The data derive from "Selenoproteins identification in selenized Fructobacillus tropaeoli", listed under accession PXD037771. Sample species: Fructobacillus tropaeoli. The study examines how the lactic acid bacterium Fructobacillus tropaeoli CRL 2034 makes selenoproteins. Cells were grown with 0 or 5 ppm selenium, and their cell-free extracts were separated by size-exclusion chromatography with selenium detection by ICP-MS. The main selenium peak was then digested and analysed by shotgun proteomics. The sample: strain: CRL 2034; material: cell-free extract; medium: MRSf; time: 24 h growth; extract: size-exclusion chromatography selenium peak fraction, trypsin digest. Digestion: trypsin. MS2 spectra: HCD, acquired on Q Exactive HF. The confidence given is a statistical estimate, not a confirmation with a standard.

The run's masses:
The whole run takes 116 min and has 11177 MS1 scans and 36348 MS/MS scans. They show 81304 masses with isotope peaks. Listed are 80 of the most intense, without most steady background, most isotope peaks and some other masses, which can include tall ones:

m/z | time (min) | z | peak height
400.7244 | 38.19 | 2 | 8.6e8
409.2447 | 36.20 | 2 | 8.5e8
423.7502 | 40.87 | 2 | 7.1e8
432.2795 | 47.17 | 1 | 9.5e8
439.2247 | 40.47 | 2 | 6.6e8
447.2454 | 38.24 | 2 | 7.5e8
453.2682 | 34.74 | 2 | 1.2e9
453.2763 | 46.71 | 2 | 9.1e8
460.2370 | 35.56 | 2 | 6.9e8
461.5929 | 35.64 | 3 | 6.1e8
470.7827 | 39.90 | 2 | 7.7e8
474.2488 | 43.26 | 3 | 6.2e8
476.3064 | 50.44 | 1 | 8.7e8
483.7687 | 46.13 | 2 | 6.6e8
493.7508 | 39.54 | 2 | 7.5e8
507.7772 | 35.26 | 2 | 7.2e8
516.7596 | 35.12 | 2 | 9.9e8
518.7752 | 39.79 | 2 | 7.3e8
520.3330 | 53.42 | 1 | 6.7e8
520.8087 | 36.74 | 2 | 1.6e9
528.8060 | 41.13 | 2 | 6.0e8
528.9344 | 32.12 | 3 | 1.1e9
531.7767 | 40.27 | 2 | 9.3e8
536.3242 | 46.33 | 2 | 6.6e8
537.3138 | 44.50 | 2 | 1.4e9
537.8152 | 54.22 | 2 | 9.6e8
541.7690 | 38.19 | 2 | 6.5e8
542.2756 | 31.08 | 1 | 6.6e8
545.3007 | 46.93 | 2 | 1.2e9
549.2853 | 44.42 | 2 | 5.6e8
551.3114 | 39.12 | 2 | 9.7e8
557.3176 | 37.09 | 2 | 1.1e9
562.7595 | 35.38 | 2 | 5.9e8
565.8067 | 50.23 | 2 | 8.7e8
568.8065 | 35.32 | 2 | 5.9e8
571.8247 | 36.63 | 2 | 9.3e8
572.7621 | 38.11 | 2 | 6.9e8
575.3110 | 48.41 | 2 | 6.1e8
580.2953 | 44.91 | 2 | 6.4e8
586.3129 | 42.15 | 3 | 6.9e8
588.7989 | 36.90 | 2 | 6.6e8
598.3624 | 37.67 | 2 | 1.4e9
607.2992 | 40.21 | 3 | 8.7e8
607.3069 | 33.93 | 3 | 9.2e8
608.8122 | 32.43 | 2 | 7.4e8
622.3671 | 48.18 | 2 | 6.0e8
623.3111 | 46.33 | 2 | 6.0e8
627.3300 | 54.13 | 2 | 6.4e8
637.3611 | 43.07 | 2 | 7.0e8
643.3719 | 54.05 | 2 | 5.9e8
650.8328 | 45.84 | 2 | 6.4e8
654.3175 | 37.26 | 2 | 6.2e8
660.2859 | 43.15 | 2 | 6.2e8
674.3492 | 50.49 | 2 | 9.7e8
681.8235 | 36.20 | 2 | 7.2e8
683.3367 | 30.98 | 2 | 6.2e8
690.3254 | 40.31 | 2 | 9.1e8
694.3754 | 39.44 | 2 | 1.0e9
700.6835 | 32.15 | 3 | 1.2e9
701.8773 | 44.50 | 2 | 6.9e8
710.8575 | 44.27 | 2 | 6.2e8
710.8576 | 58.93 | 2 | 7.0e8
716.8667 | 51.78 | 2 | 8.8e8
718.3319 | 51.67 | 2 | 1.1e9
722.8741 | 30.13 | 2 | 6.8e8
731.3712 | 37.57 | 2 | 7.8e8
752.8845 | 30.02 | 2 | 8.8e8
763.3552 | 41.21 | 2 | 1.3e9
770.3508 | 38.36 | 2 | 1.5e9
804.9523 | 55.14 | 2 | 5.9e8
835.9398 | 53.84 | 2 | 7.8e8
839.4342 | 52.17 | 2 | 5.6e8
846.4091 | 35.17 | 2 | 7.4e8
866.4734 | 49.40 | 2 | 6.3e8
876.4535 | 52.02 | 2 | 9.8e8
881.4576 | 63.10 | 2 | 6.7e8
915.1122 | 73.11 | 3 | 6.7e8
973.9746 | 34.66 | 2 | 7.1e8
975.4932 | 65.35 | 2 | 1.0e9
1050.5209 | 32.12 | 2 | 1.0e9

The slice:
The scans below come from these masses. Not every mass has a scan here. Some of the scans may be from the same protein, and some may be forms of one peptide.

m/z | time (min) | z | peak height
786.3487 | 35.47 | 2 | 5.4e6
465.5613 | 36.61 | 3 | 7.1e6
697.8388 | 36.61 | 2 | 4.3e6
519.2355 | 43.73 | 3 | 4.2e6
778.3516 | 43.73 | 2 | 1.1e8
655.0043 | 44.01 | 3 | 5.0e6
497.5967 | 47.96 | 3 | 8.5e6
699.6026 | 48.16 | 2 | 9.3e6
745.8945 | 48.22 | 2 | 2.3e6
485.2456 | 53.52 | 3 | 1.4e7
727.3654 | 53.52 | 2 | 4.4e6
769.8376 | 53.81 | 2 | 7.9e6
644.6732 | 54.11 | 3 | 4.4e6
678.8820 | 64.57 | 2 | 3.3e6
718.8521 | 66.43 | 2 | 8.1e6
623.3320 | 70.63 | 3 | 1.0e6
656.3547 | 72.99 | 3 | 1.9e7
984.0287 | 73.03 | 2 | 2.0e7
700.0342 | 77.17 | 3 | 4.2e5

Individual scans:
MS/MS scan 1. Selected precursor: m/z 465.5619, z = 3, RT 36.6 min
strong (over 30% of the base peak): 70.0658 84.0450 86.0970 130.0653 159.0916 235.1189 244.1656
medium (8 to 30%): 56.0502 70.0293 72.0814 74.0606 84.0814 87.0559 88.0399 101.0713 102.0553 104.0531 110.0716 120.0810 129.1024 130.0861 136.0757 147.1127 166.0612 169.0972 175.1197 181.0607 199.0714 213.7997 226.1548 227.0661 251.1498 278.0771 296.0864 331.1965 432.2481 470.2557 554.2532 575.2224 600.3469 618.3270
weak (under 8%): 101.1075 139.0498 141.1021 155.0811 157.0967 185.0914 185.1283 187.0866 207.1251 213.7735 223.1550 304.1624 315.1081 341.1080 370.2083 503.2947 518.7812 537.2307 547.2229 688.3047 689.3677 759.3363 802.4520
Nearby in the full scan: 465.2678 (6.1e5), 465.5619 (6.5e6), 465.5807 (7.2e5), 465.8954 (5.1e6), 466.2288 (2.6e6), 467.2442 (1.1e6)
Fragment ions: 147.1127 -> y1 +K, 74.0606 -> y1^2, 244.1656 -> y2 +P, 331.1965 -> y3 +S, 432.2481 -> y4 +T, 618.3270 -> y5 +W, 689.3677 -> y6 +A, 802.4520 -> y7 +L, 470.2557 -> y8^2 +H, 518.7812 -> y9^2 +P, 129.1024 -> y1-H2O, 130.0861 -> y1-NH3, 226.1548 -> y2-H2O, 157.0967 -> y3-H2O^2, 227.0661 -> b2-H2O, 341.1080 -> b3-H2O, 575.2224 -> b5-H2O, 688.3047 -> b6-H2O, 759.3363 -> b7-H2O, 102.0553 -> a1, 185.0914 -> SP internal, 185.1283 -> LA internal, 207.1251 -> PH-CO internal, 223.1550 -> HL-CO internal, 235.1189 -> PH internal, 251.1498 -> HL internal, 70.0658 -> imm. P, 84.0450 -> imm. E-H2O, 84.0814 -> imm. K-NH3, 86.0970 -> imm. L/I, 87.0559 -> imm. N, 88.0399 -> imm. D, 101.1075 -> imm. K, 110.0716 -> imm. H, 159.0916 -> imm. W
Top hit: EDNPHLAWTSPK
Confidence: 99%
Source protein: MFS family (AraJ) (R53137_KAKDMLNK_00038, A0ABN9YL99)

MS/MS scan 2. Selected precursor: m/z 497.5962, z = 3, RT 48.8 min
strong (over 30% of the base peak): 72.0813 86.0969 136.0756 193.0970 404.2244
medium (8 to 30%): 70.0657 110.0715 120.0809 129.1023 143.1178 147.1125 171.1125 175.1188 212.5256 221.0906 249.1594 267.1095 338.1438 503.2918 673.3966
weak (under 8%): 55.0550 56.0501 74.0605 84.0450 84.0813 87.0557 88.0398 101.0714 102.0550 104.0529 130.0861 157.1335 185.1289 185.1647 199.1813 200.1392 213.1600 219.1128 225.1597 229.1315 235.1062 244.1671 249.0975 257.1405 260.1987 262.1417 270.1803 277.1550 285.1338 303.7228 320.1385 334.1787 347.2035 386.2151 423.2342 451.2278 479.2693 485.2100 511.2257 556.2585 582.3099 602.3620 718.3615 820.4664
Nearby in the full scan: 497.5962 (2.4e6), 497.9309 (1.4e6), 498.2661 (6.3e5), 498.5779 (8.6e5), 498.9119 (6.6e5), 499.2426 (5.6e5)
Fragment ions: 175.1188 -> y1 +R, 347.2035 -> y3 +TA, 404.2244 -> y4 +G, 503.2918 -> y5 +V, 602.3620 -> y6 +V, 673.3966 -> y7 +A, 820.4664 -> y8 +F, 479.2693 -> y9^2 +H, 221.0906 -> b2 +GY, 334.1787 -> b3 +L, 229.1315 -> y2-NH3, 386.2151 -> y4-H2O, 193.0970 -> a2, 143.1178 -> AV-CO internal, 157.1335 -> LA-CO internal, 171.1125 -> AV internal, 185.1289 -> LA internal, 219.1128 -> FA internal, 249.0975 -> EH-H2O internal, 249.1594 -> YL-CO internal, 257.1405 -> HF-CO internal, 267.1095 -> EH internal, 270.1803 -> AVV internal, 277.1550 -> YL internal, 285.1338 -> HF internal, 338.1438 -> AEH internal, 451.2278 -> LAEH internal, 485.2100 -> AEHF internal, 72.0813 -> imm. V, 74.0605 -> imm. T, 84.0450 -> imm. E-H2O, 86.0969 -> imm. L/I, 102.0550 -> imm. E, 110.0715 -> imm. H, 120.0809 -> imm. F, 136.0756 -> imm. Y
Top hit: GYLAEHFAVVGTAR
Confidence: 99%
Source protein: Glucose-6-phosphate 1-dehydrogenase (zwf, A0ABN9YYD4)

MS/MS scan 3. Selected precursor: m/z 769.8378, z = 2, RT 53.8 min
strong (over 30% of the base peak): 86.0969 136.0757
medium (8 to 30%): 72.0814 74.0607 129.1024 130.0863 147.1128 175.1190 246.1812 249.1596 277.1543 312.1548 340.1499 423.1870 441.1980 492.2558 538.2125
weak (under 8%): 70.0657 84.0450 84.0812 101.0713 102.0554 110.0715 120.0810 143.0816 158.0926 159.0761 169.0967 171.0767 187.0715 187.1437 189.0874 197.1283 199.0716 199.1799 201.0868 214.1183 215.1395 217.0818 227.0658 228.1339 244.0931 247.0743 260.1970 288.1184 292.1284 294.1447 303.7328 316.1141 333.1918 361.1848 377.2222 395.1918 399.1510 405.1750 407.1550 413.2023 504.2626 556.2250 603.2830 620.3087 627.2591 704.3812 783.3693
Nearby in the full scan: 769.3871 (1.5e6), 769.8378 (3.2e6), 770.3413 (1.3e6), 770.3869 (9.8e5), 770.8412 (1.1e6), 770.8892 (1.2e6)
Fragment ions: 147.1128 -> y1 +K, 246.1812 -> y2 +V, 377.2222 -> y3 +M, 620.3087 -> y5 +QD, 783.3693 -> y6 +Y, 227.0658 -> b2 +[Gln->pyro-Glu]-QD, 340.1499 -> b3 +L, 441.1980 -> b4 +T, 556.2250 -> b5 +D, 627.2591 -> b6 +A, 129.1024 -> y1-H2O, 130.0863 -> y1-NH3, 603.2830 -> y5-NH3, 423.1870 -> b4-H2O, 538.2125 -> b5-H2O, 84.0450 -> a1, 199.0716 -> a2, 312.1548 -> a3, 413.2023 -> a4, 159.0761 -> DA-CO internal, 187.0715 -> DA internal, 187.1437 -> LT-CO internal, 189.0874 -> TD-CO internal, 197.1283 -> LT-H2O internal, 201.0868 -> AE internal, 215.1395 -> LT internal, 217.0818 -> TD internal, 244.0931 -> QD internal, 247.0743 -> DM internal, 288.1184 -> TDA internal, 292.1284 -> YQ internal, 316.1141 -> DAE internal, 407.1550 -> YQD internal, 72.0814 -> imm. V, 74.0607 -> imm. T, 84.0812 -> imm. K-NH3, 86.0969 -> imm. L/I, 101.0713 -> imm. Q, 102.0554 -> imm. E, 136.0757 -> imm. Y
Top hit: [Gln->pyro-Glu]-QDLTDAEYQDMVK
Confidence: 99%
Source protein: Glucose-6-phosphate 1-dehydrogenase (zwf, A0ABN9YYD4)

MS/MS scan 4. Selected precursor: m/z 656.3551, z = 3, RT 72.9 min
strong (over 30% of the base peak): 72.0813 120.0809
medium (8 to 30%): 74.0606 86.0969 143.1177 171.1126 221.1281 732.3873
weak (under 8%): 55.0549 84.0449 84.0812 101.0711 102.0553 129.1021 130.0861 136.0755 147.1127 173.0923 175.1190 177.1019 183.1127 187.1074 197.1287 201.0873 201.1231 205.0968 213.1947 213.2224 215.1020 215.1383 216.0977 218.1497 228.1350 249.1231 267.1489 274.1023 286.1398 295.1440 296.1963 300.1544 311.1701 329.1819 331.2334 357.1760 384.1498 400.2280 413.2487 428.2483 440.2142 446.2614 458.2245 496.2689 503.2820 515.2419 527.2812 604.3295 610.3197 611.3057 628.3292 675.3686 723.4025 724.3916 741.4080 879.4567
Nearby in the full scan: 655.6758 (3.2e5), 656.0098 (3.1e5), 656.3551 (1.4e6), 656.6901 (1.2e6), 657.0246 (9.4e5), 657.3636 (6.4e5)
Fragment ions: 147.1127 -> y1 +K, 74.0606 -> y1^2, 218.1497 -> y2 +A, 331.2334 -> y3 +L, 446.2614 -> y4 +D, 503.2820 -> y5 +G, 604.3295 -> y6 +T, 675.3686 -> y7 +A, 732.3873 -> y8 +G, 879.4567 -> y9 +F, 171.1126 -> b2 +VA, 300.1544 -> b3 +E, 527.2812 -> b5 +LN, 628.3292 -> b6 +T, 741.4080 -> b7 +L, 129.1021 -> y1-H2O, 130.0861 -> y1-NH3, 201.1231 -> y2-NH3, 428.2483 -> y4-H2O, 329.1819 -> y7-H2O^2, 610.3197 -> b6-H2O, 611.3057 -> b6-NH3, 723.4025 -> b7-H2O, 724.3916 -> b7-NH3, 143.1177 -> a2, 173.0923 -> AT internal, 177.1019 -> FG-CO internal, 197.1287 -> TL-H2O internal, 201.0873 -> AE internal, 205.0968 -> FG internal, 215.1383 -> TL internal, 216.0977 -> NT internal, 221.1281 -> TF-CO internal, 228.1350 -> LN internal, 249.1231 -> TF internal, 267.1489 -> FF-CO internal, 274.1023 -> TGD internal, 286.1398 -> GDL internal, 295.1440 -> FF internal, 357.1760 -> ELN internal, 458.2245 -> ELNT internal, 72.0813 -> imm. V, 84.0449 -> imm. E-H2O, 84.0812 -> imm. K-NH3, 86.0969 -> imm. L/I, 102.0553 -> imm. E, 120.0809 -> imm. F
Top hit: VAELNTLVTFFGATGDLAK
Confidence: 99%
Source protein: Glucose-6-phosphate 1-dehydrogenase (zwf, A0ABN9YYD4)

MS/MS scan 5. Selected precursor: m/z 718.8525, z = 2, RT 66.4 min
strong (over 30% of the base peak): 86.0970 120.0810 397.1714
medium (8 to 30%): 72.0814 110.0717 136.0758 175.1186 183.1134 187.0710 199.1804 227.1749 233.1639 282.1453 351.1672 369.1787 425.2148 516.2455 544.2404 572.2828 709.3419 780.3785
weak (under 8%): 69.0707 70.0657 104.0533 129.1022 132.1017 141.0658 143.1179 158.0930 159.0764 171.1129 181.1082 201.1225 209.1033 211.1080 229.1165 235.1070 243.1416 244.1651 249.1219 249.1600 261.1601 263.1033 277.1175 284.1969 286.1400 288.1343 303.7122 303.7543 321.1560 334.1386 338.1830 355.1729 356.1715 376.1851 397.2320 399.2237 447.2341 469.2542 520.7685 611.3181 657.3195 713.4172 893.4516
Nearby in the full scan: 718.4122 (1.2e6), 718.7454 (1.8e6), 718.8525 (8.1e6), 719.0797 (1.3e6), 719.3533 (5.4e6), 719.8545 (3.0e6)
Fragment ions: 175.1186 -> y1 +R, 338.1830 -> y2 +Y, 425.2148 -> y3 +S, 572.2828 -> y4 +F, 709.3419 -> y5 +H, 780.3785 -> y6 +A, 447.2341 -> y7^2 +I, 520.7685 -> y8^2 +F, 211.1080 -> b2 +[Gln->pyro-Glu]-QV, 282.1453 -> b3 +A, 397.1714 -> b4 +D, 544.2404 -> b5 +F, 657.3195 -> b6 +I, 158.0930 -> y1-NH3, 321.1560 -> y2-NH3, 183.1134 -> a2, 369.1787 -> a4, 516.2455 -> a5, 143.1179 -> VA-CO internal, 159.0764 -> AD-CO internal, 171.1129 -> VA internal, 181.1082 -> AH-CO internal, 187.0710 -> AD internal, 209.1033 -> AH internal, 233.1639 -> FI-CO internal, 235.1070 -> FS internal, 261.1601 -> FI internal, 263.1033 -> DF internal, 286.1400 -> VAD internal, 334.1386 -> ADF internal, 356.1715 -> AHF internal, 376.1851 -> DFI internal, 469.2542 -> FIAH internal, 72.0814 -> imm. V, 86.0970 -> imm. L/I, 110.0717 -> imm. H, 120.0810 -> imm. F, 136.0758 -> imm. Y
Top hit: [Gln->pyro-Glu]-QVADFIAHFSYR
Confidence: 99%
Source protein: Glucose-6-phosphate 1-dehydrogenase (zwf, A0ABN9YYD4)

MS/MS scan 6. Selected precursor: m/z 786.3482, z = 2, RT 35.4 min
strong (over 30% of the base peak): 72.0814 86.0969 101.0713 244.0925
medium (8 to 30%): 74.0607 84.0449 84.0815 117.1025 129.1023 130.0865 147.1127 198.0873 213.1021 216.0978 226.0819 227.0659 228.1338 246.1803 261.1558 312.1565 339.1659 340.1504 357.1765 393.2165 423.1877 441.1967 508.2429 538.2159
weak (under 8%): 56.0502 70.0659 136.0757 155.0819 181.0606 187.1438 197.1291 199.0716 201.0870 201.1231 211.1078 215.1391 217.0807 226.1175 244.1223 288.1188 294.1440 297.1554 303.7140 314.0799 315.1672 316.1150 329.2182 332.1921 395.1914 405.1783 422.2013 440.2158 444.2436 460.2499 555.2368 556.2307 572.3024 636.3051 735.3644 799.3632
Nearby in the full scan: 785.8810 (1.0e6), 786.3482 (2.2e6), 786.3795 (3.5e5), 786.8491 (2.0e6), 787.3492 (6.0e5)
Fragment ions: 147.1127 -> y1 +K, 246.1803 -> y2 +V, 393.2165 -> y3 +M[Oxidation], 508.2429 -> y4 +D, 636.3051 -> y5 +Q, 799.3632 -> y6 +Y, 244.0925 -> b2 +QD, 357.1765 -> b3 +L, 129.1023 -> y1-H2O, 130.0865 -> y1-NH3, 329.2182 -> y3-CH4SO, 444.2436 -> y4-CH4SO, 572.3024 -> y5-CH4SO, 735.3644 -> y6-CH4SO, 226.0819 -> b2-H2O, 227.0659 -> b2-NH3, 339.1659 -> b3-H2O, 340.1504 -> b3-NH3, 440.2158 -> b4-H2O, 441.1967 -> b4-NH3, 555.2368 -> b5-H2O, 101.0713 -> a1, 216.0978 -> a2, 187.1438 -> LT-CO internal, 197.1291 -> LT-H2O internal, 199.0716 -> TD-H2O internal, 201.0870 -> AE internal, 215.1391 -> LT internal, 217.0807 -> TD internal, 288.1188 -> TDA internal, 316.1150 -> DAE internal, 72.0814 -> imm. V, 74.0607 -> imm. T, 84.0449 -> imm. E-H2O, 84.0815 -> imm. K-NH3, 86.0969 -> imm. L/I, 136.0757 -> imm. Y
Top hit: QDLTDAEYQDM[Oxidation]VK
Confidence: 99%
Source protein: Glucose-6-phosphate 1-dehydrogenase (zwf, A0ABN9YYD4)

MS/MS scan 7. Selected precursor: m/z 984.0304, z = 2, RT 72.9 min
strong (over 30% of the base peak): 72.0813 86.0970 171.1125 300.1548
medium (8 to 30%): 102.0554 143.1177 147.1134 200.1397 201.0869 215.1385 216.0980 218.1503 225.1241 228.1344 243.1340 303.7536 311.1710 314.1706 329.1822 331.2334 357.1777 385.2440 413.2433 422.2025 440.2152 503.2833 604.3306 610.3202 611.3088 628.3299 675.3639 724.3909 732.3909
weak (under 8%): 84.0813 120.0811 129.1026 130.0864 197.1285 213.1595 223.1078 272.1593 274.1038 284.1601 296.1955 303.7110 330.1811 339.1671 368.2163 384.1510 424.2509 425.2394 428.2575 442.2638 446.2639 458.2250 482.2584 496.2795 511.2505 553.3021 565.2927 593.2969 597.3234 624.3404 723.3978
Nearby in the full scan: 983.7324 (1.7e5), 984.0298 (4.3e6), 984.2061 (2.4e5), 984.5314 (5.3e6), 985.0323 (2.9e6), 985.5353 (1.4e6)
The same neutral mass as scan 4, in a different charge state and at about the same time. The peaks in common include scan 4's y1, y2, y3, y4, y5, y6, y7 and y8.
Fragment ions: 147.1134 -> y1 +K, 218.1503 -> y2 +A, 331.2334 -> y3 +L, 446.2639 -> y4 +D, 503.2833 -> y5 +G, 604.3306 -> y6 +T, 675.3639 -> y7 +A, 732.3909 -> y8 +G, 171.1125 -> b2 +VA, 300.1548 -> b3 +E, 413.2433 -> b4 +L, 628.3299 -> b6 +NT, 129.1026 -> y1-H2O, 130.0864 -> y1-NH3, 200.1397 -> y2-H2O, 428.2575 -> y4-H2O, 610.3202 -> b6-H2O, 611.3088 -> b6-NH3, 723.3978 -> b7-H2O, 724.3909 -> b7-NH3, 143.1177 -> a2, 272.1593 -> a3, 385.2440 -> a4, 197.1285 -> TL-H2O internal, 201.0869 -> AE internal, 213.1595 -> LV internal, 215.1385 -> TL internal, 216.0980 -> NT internal, 225.1241 -> EL-H2O internal, 228.1344 -> LN internal, 243.1340 -> EL internal, 274.1038 -> TGD internal, 311.1710 -> LNT-H2O internal, 314.1706 -> AEL internal, 329.1822 -> LNT internal, 339.1671 -> ELN-H2O internal, 357.1777 -> ELN internal, 442.2638 -> LNTL internal, 458.2250 -> ELNT internal, 72.0813 -> imm. V, 84.0813 -> imm. K-NH3, 86.0970 -> imm. L/I, 102.0554 -> imm. E, 120.0811 -> imm. F
Top hit: VAELNTLVTFFGATGDLAK
Confidence: 99%
Source protein: Glucose-6-phosphate 1-dehydrogenase (zwf, A0ABN9YYD4)

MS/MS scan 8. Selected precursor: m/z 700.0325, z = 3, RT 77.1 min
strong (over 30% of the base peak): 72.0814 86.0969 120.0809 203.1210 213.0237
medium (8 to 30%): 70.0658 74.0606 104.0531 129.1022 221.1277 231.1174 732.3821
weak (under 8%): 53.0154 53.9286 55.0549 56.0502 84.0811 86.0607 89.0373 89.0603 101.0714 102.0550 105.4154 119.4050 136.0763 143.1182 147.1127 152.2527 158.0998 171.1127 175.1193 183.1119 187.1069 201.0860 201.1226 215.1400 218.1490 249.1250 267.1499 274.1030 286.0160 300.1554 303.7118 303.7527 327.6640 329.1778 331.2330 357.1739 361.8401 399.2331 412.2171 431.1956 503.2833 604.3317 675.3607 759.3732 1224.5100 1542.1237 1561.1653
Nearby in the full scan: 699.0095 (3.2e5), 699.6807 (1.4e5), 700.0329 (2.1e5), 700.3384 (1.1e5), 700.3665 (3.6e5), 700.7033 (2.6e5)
Against scan 7, the neutral mass is about 131.03 Da heavier. The peaks in common include scan 7's y1, y2, y3, y5, y6, y7 and y8. Shifted by that mass: scan 7's b3 to 431.1956 (b4 here), b6 to 759.3732 (b7 here).
Fragment ions: 147.1127 -> y1 +K, 74.0606 -> y1^2, 218.1490 -> y2 +A, 331.2330 -> y3 +L, 503.2833 -> y5 +GD, 604.3317 -> y6 +T, 675.3607 -> y7 +A, 732.3821 -> y8 +G, 231.1174 -> b2 +MV, 431.1956 -> b4 +AE, 759.3732 -> b7 +LNT, 129.1022 -> y1-H2O, 201.1226 -> y2-NH3, 329.1778 -> y7-H2O^2, 203.1210 -> a2, 143.1182 -> VA-CO internal, 171.1127 -> VA internal, 201.0860 -> AE internal, 215.1400 -> TL internal, 221.1277 -> TF-CO internal, 249.1250 -> TF internal, 274.1030 -> TGD internal, 300.1554 -> VAE internal, 357.1739 -> ELN internal, 72.0814 -> imm. V, 84.0811 -> imm. K-NH3, 86.0969 -> imm. L/I, 102.0550 -> imm. E, 104.0531 -> imm. M, 120.0809 -> imm. F
Top hit: MVAELNTLVTFFGATGDLAK
Confidence: 99%
Source protein: Glucose-6-phosphate 1-dehydrogenase (zwf, A0ABN9YYD4)

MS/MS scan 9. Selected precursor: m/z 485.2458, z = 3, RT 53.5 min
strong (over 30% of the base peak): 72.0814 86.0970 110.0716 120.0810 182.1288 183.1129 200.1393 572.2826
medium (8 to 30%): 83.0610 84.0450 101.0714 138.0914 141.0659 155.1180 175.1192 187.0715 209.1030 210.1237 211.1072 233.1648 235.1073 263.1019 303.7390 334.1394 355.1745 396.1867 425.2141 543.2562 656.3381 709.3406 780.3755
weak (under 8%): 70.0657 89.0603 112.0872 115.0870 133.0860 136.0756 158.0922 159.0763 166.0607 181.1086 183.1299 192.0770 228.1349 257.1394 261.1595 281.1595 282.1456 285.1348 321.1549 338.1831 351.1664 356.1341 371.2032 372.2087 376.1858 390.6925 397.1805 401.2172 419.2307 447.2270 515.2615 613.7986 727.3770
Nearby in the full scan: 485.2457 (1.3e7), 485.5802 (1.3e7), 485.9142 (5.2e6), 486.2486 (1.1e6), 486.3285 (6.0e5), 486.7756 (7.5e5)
Against scan 5, this peptide measures about 17.03 Da heavier. The peaks in common include that scan's y1, y2, y3, y4, y5 and y6. Moved by the same mass: scan 5's b2 to 228.1349.
Fragment ions: 175.1192 -> y1 +R, 338.1831 -> y2 +Y, 425.2141 -> y3 +S, 572.2826 -> y4 +F, 709.3406 -> y5 +H, 355.1745 -> y5^2, 780.3755 -> y6 +A, 390.6925 -> y6^2, 613.7986 -> y10^2, 228.1349 -> b2 +QV, 515.2615 -> b9^2, 158.0922 -> y1-NH3, 321.1549 -> y2-NH3, 210.1237 -> b2-H2O, 211.1072 -> b2-NH3, 281.1595 -> b3-H2O, 282.1456 -> b3-NH3, 396.1867 -> b4-H2O, 543.2562 -> b5-H2O, 656.3381 -> b6-H2O, 727.3770 -> b7-H2O, 101.0714 -> a1, 200.1393 -> a2, 159.0763 -> AD-CO internal, 181.1086 -> AH-CO internal, 187.0715 -> AD internal, 209.1030 -> AH internal, 233.1648 -> FI-CO internal, 235.1073 -> FS internal, 257.1394 -> HF-CO internal, 261.1595 -> FI internal, 263.1019 -> DF internal, 285.1348 -> HF internal, 334.1394 -> ADF internal, 376.1858 -> DFI internal, 447.2270 -> ADFI internal, 72.0814 -> imm. V, 84.0450 -> imm. Q-NH3, 86.0970 -> imm. L/I, 110.0716 -> imm. H, 112.0872 -> imm. R-NH3, 120.0810 -> imm. F, 136.0756 -> imm. Y
Top hit: QVADFIAHFSYR
Confidence: 99%
Source protein: Glucose-6-phosphate 1-dehydrogenase (zwf, A0ABN9YYD4)

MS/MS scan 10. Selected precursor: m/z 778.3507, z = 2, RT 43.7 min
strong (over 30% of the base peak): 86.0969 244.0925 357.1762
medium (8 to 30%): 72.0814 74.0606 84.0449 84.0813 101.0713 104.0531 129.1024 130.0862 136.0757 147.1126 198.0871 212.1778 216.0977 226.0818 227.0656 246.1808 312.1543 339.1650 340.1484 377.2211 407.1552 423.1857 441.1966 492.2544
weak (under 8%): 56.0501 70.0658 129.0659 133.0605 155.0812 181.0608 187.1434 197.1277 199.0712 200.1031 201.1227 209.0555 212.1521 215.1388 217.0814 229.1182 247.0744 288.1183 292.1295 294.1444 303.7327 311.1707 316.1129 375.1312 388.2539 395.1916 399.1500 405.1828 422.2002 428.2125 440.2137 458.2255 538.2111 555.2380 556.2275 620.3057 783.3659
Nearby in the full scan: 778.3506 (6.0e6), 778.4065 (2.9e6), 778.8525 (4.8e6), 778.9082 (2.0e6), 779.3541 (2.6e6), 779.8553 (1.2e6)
Against scan 6, the neutral mass is about 16.00 Da lighter. The peaks in common include that scan's b2, b3, y1 and y2. Moved by the same mass: scan 6's y3 to 377.2211, y5 to 620.3057, y6 to 783.3659.
Fragment ions: 147.1126 -> y1 +K, 246.1808 -> y2 +V, 377.2211 -> y3 +M, 620.3057 -> y5 +QD, 783.3659 -> y6 +Y, 244.0925 -> b2 +QD, 357.1762 -> b3 +L, 458.2255 -> b4 +T, 129.1024 -> y1-H2O, 130.0862 -> y1-NH3, 226.0818 -> b2-H2O, 227.0656 -> b2-NH3, 339.1650 -> b3-H2O, 340.1484 -> b3-NH3, 440.2137 -> b4-H2O, 441.1966 -> b4-NH3, 555.2380 -> b5-H2O, 556.2275 -> b5-NH3, 101.0713 -> a1, 216.0977 -> a2, 187.1434 -> LT-CO internal, 197.1277 -> LT-H2O internal, 199.0712 -> TD-H2O internal, 201.1227 -> DL-CO internal, 215.1388 -> LT internal, 217.0814 -> TD internal, 229.1182 -> DL internal, 247.0744 -> DM internal, 288.1183 -> TDA internal, 292.1295 -> YQ internal, 316.1129 -> DAE internal, 375.1312 -> QDM internal, 407.1552 -> YQD internal, 72.0814 -> imm. V, 74.0606 -> imm. T, 84.0449 -> imm. E-H2O, 84.0813 -> imm. K-NH3, 86.0969 -> imm. L/I, 104.0531 -> imm. M, 136.0757 -> imm. Y
Top hit: QDLTDAEYQDMVK
Confidence: 99%
Source protein: Glucose-6-phosphate 1-dehydrogenase (zwf, A0ABN9YYD4)

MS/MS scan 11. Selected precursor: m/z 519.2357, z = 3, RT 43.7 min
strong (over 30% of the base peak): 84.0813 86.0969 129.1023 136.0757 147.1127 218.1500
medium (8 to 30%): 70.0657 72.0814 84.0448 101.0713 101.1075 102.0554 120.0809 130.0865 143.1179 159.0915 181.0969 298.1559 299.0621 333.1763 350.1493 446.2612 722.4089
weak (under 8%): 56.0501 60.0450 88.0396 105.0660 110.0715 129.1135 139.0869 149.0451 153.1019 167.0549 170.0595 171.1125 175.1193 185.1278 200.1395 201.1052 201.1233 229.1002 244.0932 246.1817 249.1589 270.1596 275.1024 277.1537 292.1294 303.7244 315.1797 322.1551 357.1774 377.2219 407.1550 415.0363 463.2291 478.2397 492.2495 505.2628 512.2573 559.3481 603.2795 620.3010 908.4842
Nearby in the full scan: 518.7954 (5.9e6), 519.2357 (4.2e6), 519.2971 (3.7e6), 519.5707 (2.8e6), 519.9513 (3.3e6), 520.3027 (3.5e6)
The same neutral mass as scan 10, at another charge and at about the same time. The peaks in common include scan 10's b2, b3, y1, y2 and y3.
Fragment ions: 147.1127 -> y1 +K, 246.1817 -> y2 +V, 377.2219 -> y3 +M, 492.2495 -> y4 +D, 244.0932 -> b2 +QD, 357.1774 -> b3 +L, 129.1023 -> y1-H2O, 130.0865 -> y1-NH3, 603.2795 -> y5-NH3, 101.0713 -> a1, 407.1550 -> YQD internal, 72.0814 -> imm. V, 84.0448 -> imm. E-H2O, 84.0813 -> imm. K-NH3, 86.0969 -> imm. L/I, 88.0396 -> imm. D, 101.1075 -> imm. K, 102.0554 -> imm. E, 136.0757 -> imm. Y
Top hit: QDLTDAEYQDMVK
Confidence: 99%
Source protein: Glucose-6-phosphate 1-dehydrogenase (zwf, A0ABN9YYD4)

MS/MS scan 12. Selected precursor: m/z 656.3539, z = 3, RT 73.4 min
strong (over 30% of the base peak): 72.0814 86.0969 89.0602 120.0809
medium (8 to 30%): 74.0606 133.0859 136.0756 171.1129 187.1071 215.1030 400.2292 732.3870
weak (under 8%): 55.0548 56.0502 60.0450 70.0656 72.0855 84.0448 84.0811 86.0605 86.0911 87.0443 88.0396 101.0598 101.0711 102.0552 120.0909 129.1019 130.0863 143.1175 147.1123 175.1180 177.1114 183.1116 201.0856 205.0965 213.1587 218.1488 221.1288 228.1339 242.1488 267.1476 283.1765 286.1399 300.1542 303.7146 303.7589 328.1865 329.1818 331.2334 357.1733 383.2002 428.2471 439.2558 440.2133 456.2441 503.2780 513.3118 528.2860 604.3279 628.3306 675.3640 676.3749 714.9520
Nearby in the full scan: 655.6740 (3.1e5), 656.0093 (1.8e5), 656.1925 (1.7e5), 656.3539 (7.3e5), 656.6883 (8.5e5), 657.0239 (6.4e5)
The same precursor as scan 4 and at about the same time. The peaks in common include scan 4's y1, y1^2, y2, y3, y5, y6, y7 and y8.
Fragment ions: 147.1123 -> y1 +K, 74.0606 -> y1^2, 218.1488 -> y2 +A, 331.2334 -> y3 +L, 503.2780 -> y5 +GD, 604.3279 -> y6 +T, 675.3640 -> y7 +A, 732.3870 -> y8 +G, 171.1129 -> b2 +VA, 300.1542 -> b3 +E, 628.3306 -> b6 +LNT, 129.1019 -> y1-H2O, 130.0863 -> y1-NH3, 428.2471 -> y4-H2O, 329.1818 -> y7-H2O^2, 143.1175 -> a2, 201.0856 -> AE internal, 205.0965 -> FG internal, 213.1587 -> LV internal, 228.1339 -> LN internal, 286.1399 -> GDL internal, 357.1733 -> ELN internal, 72.0814 -> imm. V, 84.0448 -> imm. E-H2O, 84.0811 -> imm. K-NH3, 86.0969 -> imm. L/I, 88.0396 -> imm. D, 102.0552 -> imm. E, 120.0809 -> imm. F
Top hit: VAELNTLVTFFGATGDLAK
Confidence: 99%
Source protein: Glucose-6-phosphate 1-dehydrogenase (zwf, A0ABN9YYD4)

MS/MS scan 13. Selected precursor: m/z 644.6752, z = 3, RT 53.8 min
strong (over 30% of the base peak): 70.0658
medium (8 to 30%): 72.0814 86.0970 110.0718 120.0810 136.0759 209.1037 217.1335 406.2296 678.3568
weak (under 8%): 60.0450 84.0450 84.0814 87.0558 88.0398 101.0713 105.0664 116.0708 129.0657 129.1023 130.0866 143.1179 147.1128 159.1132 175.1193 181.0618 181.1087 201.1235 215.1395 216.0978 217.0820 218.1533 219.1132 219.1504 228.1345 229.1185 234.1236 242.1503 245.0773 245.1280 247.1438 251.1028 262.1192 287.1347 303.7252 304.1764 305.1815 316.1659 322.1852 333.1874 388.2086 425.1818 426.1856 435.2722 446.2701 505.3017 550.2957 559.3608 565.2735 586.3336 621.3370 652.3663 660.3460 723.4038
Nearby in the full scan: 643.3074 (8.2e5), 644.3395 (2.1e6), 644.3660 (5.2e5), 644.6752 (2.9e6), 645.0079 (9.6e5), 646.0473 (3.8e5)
Fragment ions: 147.1128 -> y1 +K, 218.1533 -> y2 +A, 305.1815 -> y3 +S, 406.2296 -> y4 +T, 505.3017 -> y5 +V, 652.3663 -> y6 +F, 723.4038 -> y7 +A, 209.1037 -> b2 +HA, 322.1852 -> b3 +L, 435.2722 -> b4 +I, 550.2957 -> b5 +D, 621.3370 -> b6 +A, 678.3568 -> b7 +G, 388.2086 -> b8^2 +P, 129.1023 -> y1-H2O, 130.0866 -> y1-NH3, 201.1235 -> y2-NH3, 304.1764 -> b3-H2O, 660.3460 -> b7-H2O, 181.1087 -> a2, 129.0657 -> AG internal, 216.0978 -> SQ internal, 217.1335 -> PF-CO internal, 219.1132 -> FA internal, 219.1504 -> FV-CO internal, 229.1185 -> ID internal, 245.1280 -> PF internal, 247.1438 -> FV internal, 287.1347 -> ASQ internal, 316.1659 -> PFA internal, 60.0450 -> imm. S, 70.0658 -> imm. P, 72.0814 -> imm. V, 84.0450 -> imm. Q-NH3, 84.0814 -> imm. K-NH3, 86.0970 -> imm. L/I, 88.0398 -> imm. D, 101.0713 -> imm. Q, 110.0718 -> imm. H, 120.0810 -> imm. F
Top hit: HALIDAGPFASQAFVTSAK isolated at M+1
Confidence: 99%
Source protein: MFS family (AraJ) (R53137_KAKDMLNK_00038, A0ABN9YL99)

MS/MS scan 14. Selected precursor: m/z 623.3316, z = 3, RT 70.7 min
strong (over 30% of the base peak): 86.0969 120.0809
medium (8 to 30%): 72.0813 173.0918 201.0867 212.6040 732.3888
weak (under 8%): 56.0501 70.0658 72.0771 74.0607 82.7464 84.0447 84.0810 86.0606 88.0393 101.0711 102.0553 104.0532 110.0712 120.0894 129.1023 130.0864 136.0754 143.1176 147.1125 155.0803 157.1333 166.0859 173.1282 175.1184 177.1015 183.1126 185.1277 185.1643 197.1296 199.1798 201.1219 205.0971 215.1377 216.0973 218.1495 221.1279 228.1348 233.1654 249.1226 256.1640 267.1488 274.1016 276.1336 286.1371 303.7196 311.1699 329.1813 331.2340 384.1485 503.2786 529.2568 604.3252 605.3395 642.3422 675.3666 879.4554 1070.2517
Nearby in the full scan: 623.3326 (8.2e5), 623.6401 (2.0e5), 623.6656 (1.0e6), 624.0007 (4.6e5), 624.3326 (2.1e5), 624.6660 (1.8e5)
Compared with scan 12, the neutral mass is about 99.07 Da lighter. The peaks in common include scan 12's y1, y1^2, y2, y3, y5, y6, y7 and y8. Shifted by that mass: scan 12's b3 to 201.0867 (b2 here), b6 to 529.2568 (b5 here).
Fragment ions: 147.1125 -> y1 +K, 74.0607 -> y1^2, 218.1495 -> y2 +A, 331.2340 -> y3 +L, 503.2786 -> y5 +GD, 604.3252 -> y6 +T, 675.3666 -> y7 +A, 732.3888 -> y8 +G, 879.4554 -> y9 +F, 201.0867 -> b2 +AE, 529.2568 -> b5 +LNT, 642.3422 -> b6 +L, 129.1023 -> y1-H2O, 130.0864 -> y1-NH3, 201.1219 -> y2-NH3, 329.1813 -> y7-H2O^2, 173.0918 -> a2, 157.1333 -> LA-CO internal, 177.1015 -> FG-CO internal, 185.1277 -> LA internal, 197.1296 -> TL-H2O internal, 205.0971 -> FG internal, 215.1377 -> TL internal, 216.0973 -> NT internal, 221.1279 -> TF-CO internal, 228.1348 -> LN internal, 249.1226 -> TF internal, 274.1016 -> TGD internal, 276.1336 -> FGA internal, 286.1371 -> GDL internal, 72.0813 -> imm. V, 84.0447 -> imm. E-H2O, 84.0810 -> imm. K-NH3, 86.0969 -> imm. L/I, 88.0393 -> imm. D, 102.0553 -> imm. E, 120.0809 -> imm. F
Top hit: AELNTLVTFFGATGDLAK
Confidence: 99%
Source protein: Glucose-6-phosphate 1-dehydrogenase (zwf, A0ABN9YYD4)

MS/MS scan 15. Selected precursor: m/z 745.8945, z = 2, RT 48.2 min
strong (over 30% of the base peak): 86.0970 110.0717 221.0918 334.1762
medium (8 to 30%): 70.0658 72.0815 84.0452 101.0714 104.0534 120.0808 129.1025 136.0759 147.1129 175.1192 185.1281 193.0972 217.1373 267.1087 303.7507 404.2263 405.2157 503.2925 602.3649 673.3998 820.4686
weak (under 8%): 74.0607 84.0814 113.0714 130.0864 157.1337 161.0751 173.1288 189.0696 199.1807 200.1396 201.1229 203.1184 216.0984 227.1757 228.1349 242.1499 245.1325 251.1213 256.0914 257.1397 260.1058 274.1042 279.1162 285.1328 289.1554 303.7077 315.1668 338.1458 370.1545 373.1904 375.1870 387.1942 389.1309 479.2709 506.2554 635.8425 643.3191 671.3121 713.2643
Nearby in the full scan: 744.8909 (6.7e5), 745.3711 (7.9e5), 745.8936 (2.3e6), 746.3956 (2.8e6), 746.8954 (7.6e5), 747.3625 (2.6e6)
The same neutral mass as scan 2, at another charge. Recurring here: scan 2's b3, y1, y4, y5, y6, y7, y8 and y9^2.
Fragment ions: 175.1192 -> y1 +R, 404.2263 -> y4 +GTA, 503.2925 -> y5 +V, 602.3649 -> y6 +V, 673.3998 -> y7 +A, 820.4686 -> y8 +F, 479.2709 -> y9^2 +H, 635.8425 -> y12^2 +LAE, 221.0918 -> b2 +GY, 334.1762 -> b3 +L, 405.2157 -> b4 +A, 671.3121 -> b6 +EH, 387.1942 -> y4-NH3, 193.0972 -> a2, 643.3191 -> a6, 157.1337 -> LA-CO internal, 185.1281 -> LA internal, 257.1397 -> HF-CO internal, 267.1087 -> EH internal, 285.1328 -> HF internal, 338.1458 -> AEH internal, 72.0815 -> imm. V, 74.0607 -> imm. T, 84.0452 -> imm. E-H2O, 86.0970 -> imm. L/I, 110.0717 -> imm. H, 120.0808 -> imm. F, 136.0759 -> imm. Y
Top hit: GYLAEHFAVVGTAR
Confidence: 99%
Source protein: Glucose-6-phosphate 1-dehydrogenase (zwf, A0ABN9YYD4)

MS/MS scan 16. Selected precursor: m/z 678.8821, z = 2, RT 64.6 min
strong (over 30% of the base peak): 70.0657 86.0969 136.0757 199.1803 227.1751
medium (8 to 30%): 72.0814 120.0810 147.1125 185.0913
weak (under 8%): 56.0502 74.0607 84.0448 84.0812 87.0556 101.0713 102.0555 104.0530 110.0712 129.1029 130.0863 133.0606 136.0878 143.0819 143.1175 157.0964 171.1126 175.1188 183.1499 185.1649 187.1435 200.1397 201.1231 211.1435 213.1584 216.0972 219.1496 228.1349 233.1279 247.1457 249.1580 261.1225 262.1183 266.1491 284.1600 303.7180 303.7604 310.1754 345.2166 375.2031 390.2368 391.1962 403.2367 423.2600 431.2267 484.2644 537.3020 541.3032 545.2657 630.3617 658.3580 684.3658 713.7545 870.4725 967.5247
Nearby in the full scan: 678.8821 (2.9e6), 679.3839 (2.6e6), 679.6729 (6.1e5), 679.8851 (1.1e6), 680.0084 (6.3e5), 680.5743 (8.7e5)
Fragment ions: 147.1125 -> y1 +K, 310.1754 -> y2 +Y, 423.2600 -> y3 +L, 537.3020 -> y4 +N, 684.3658 -> y5 +F, 870.4725 -> y7 +SV, 967.5247 -> y8 +P, 484.2644 -> y8^2, 227.1751 -> b2 +LL, 390.2368 -> b3 +Y, 129.1029 -> y1-H2O, 130.0863 -> y1-NH3, 199.1803 -> a2, 157.0964 -> PS-CO internal, 185.0913 -> PS internal, 200.1397 -> NL-CO internal, 219.1496 -> VF-CO internal, 228.1349 -> NL internal, 233.1279 -> YP-CO internal, 247.1457 -> VF internal, 261.1225 -> YP internal, 262.1183 -> FN internal, 266.1491 -> PSV-H2O internal, 284.1600 -> PSV internal, 375.2031 -> FNL internal, 391.1962 -> NLY internal, 431.2267 -> PSVF internal, 658.3580 -> PSVFNL internal, 70.0657 -> imm. P, 72.0814 -> imm. V, 84.0812 -> imm. K-NH3, 86.0969 -> imm. L/I, 87.0556 -> imm. N, 120.0810 -> imm. F, 136.0757 -> imm. Y
Top hit: LLYPSVFNLYK
Confidence: 99%
Source protein: Glucose-6-phosphate 1-dehydrogenase (zwf, A0ABN9YYD4)

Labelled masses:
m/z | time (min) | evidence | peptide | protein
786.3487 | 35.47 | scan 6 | QDLTDAEYQDM[Oxidation]VK | zwf
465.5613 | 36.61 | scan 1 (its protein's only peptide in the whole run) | EDNPHLAWTSPK | MFS family (AraJ) (A0ABN9YL99) (rests on one peptide)
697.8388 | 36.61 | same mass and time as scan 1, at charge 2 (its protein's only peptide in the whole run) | EDNPHLAWTSPK | MFS family (AraJ) (A0ABN9YL99) (rests on one peptide)
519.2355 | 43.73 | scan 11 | QDLTDAEYQDMVK | zwf
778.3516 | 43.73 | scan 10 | QDLTDAEYQDMVK | zwf
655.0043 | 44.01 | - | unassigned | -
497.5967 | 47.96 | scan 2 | GYLAEHFAVVGTAR | zwf
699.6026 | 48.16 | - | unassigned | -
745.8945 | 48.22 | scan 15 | GYLAEHFAVVGTAR | zwf
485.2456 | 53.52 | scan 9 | QVADFIAHFSYR | zwf
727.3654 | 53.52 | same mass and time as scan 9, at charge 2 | QVADFIAHFSYR | zwf
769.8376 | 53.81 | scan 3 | [Gln->pyro-Glu]-QDLTDAEYQDMVK | zwf
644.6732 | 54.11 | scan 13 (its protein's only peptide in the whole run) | HALIDAGPFASQAFVTSAK isolated at M+1 | MFS family (AraJ) (A0ABN9YL99) (rests on one peptide)
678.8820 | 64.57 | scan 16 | LLYPSVFNLYK | zwf
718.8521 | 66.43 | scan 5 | [Gln->pyro-Glu]-QVADFIAHFSYR | zwf
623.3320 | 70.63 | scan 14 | AELNTLVTFFGATGDLAK | zwf
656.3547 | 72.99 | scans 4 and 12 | VAELNTLVTFFGATGDLAK | zwf
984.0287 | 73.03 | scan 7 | VAELNTLVTFFGATGDLAK | zwf
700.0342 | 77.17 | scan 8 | MVAELNTLVTFFGATGDLAK | zwf

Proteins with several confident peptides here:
- Scans 1 and 13: 2 peptides of MFS family (AraJ) (R53137_KAKDMLNK_00038, A0ABN9YL99). These scans cover residues 223-234 and 449-467 of its 519 residues.
- Scans 2, 3, 4, 5, 6, 7, 8, 9, 10, 11, 12, 14, 15 and 16: 7 peptides of Glucose-6-phosphate 1-dehydrogenase (zwf, A0ABN9YYD4). These scans cover residues 1-20, 22-32, 34-60 and 71-82 of its 486 residues.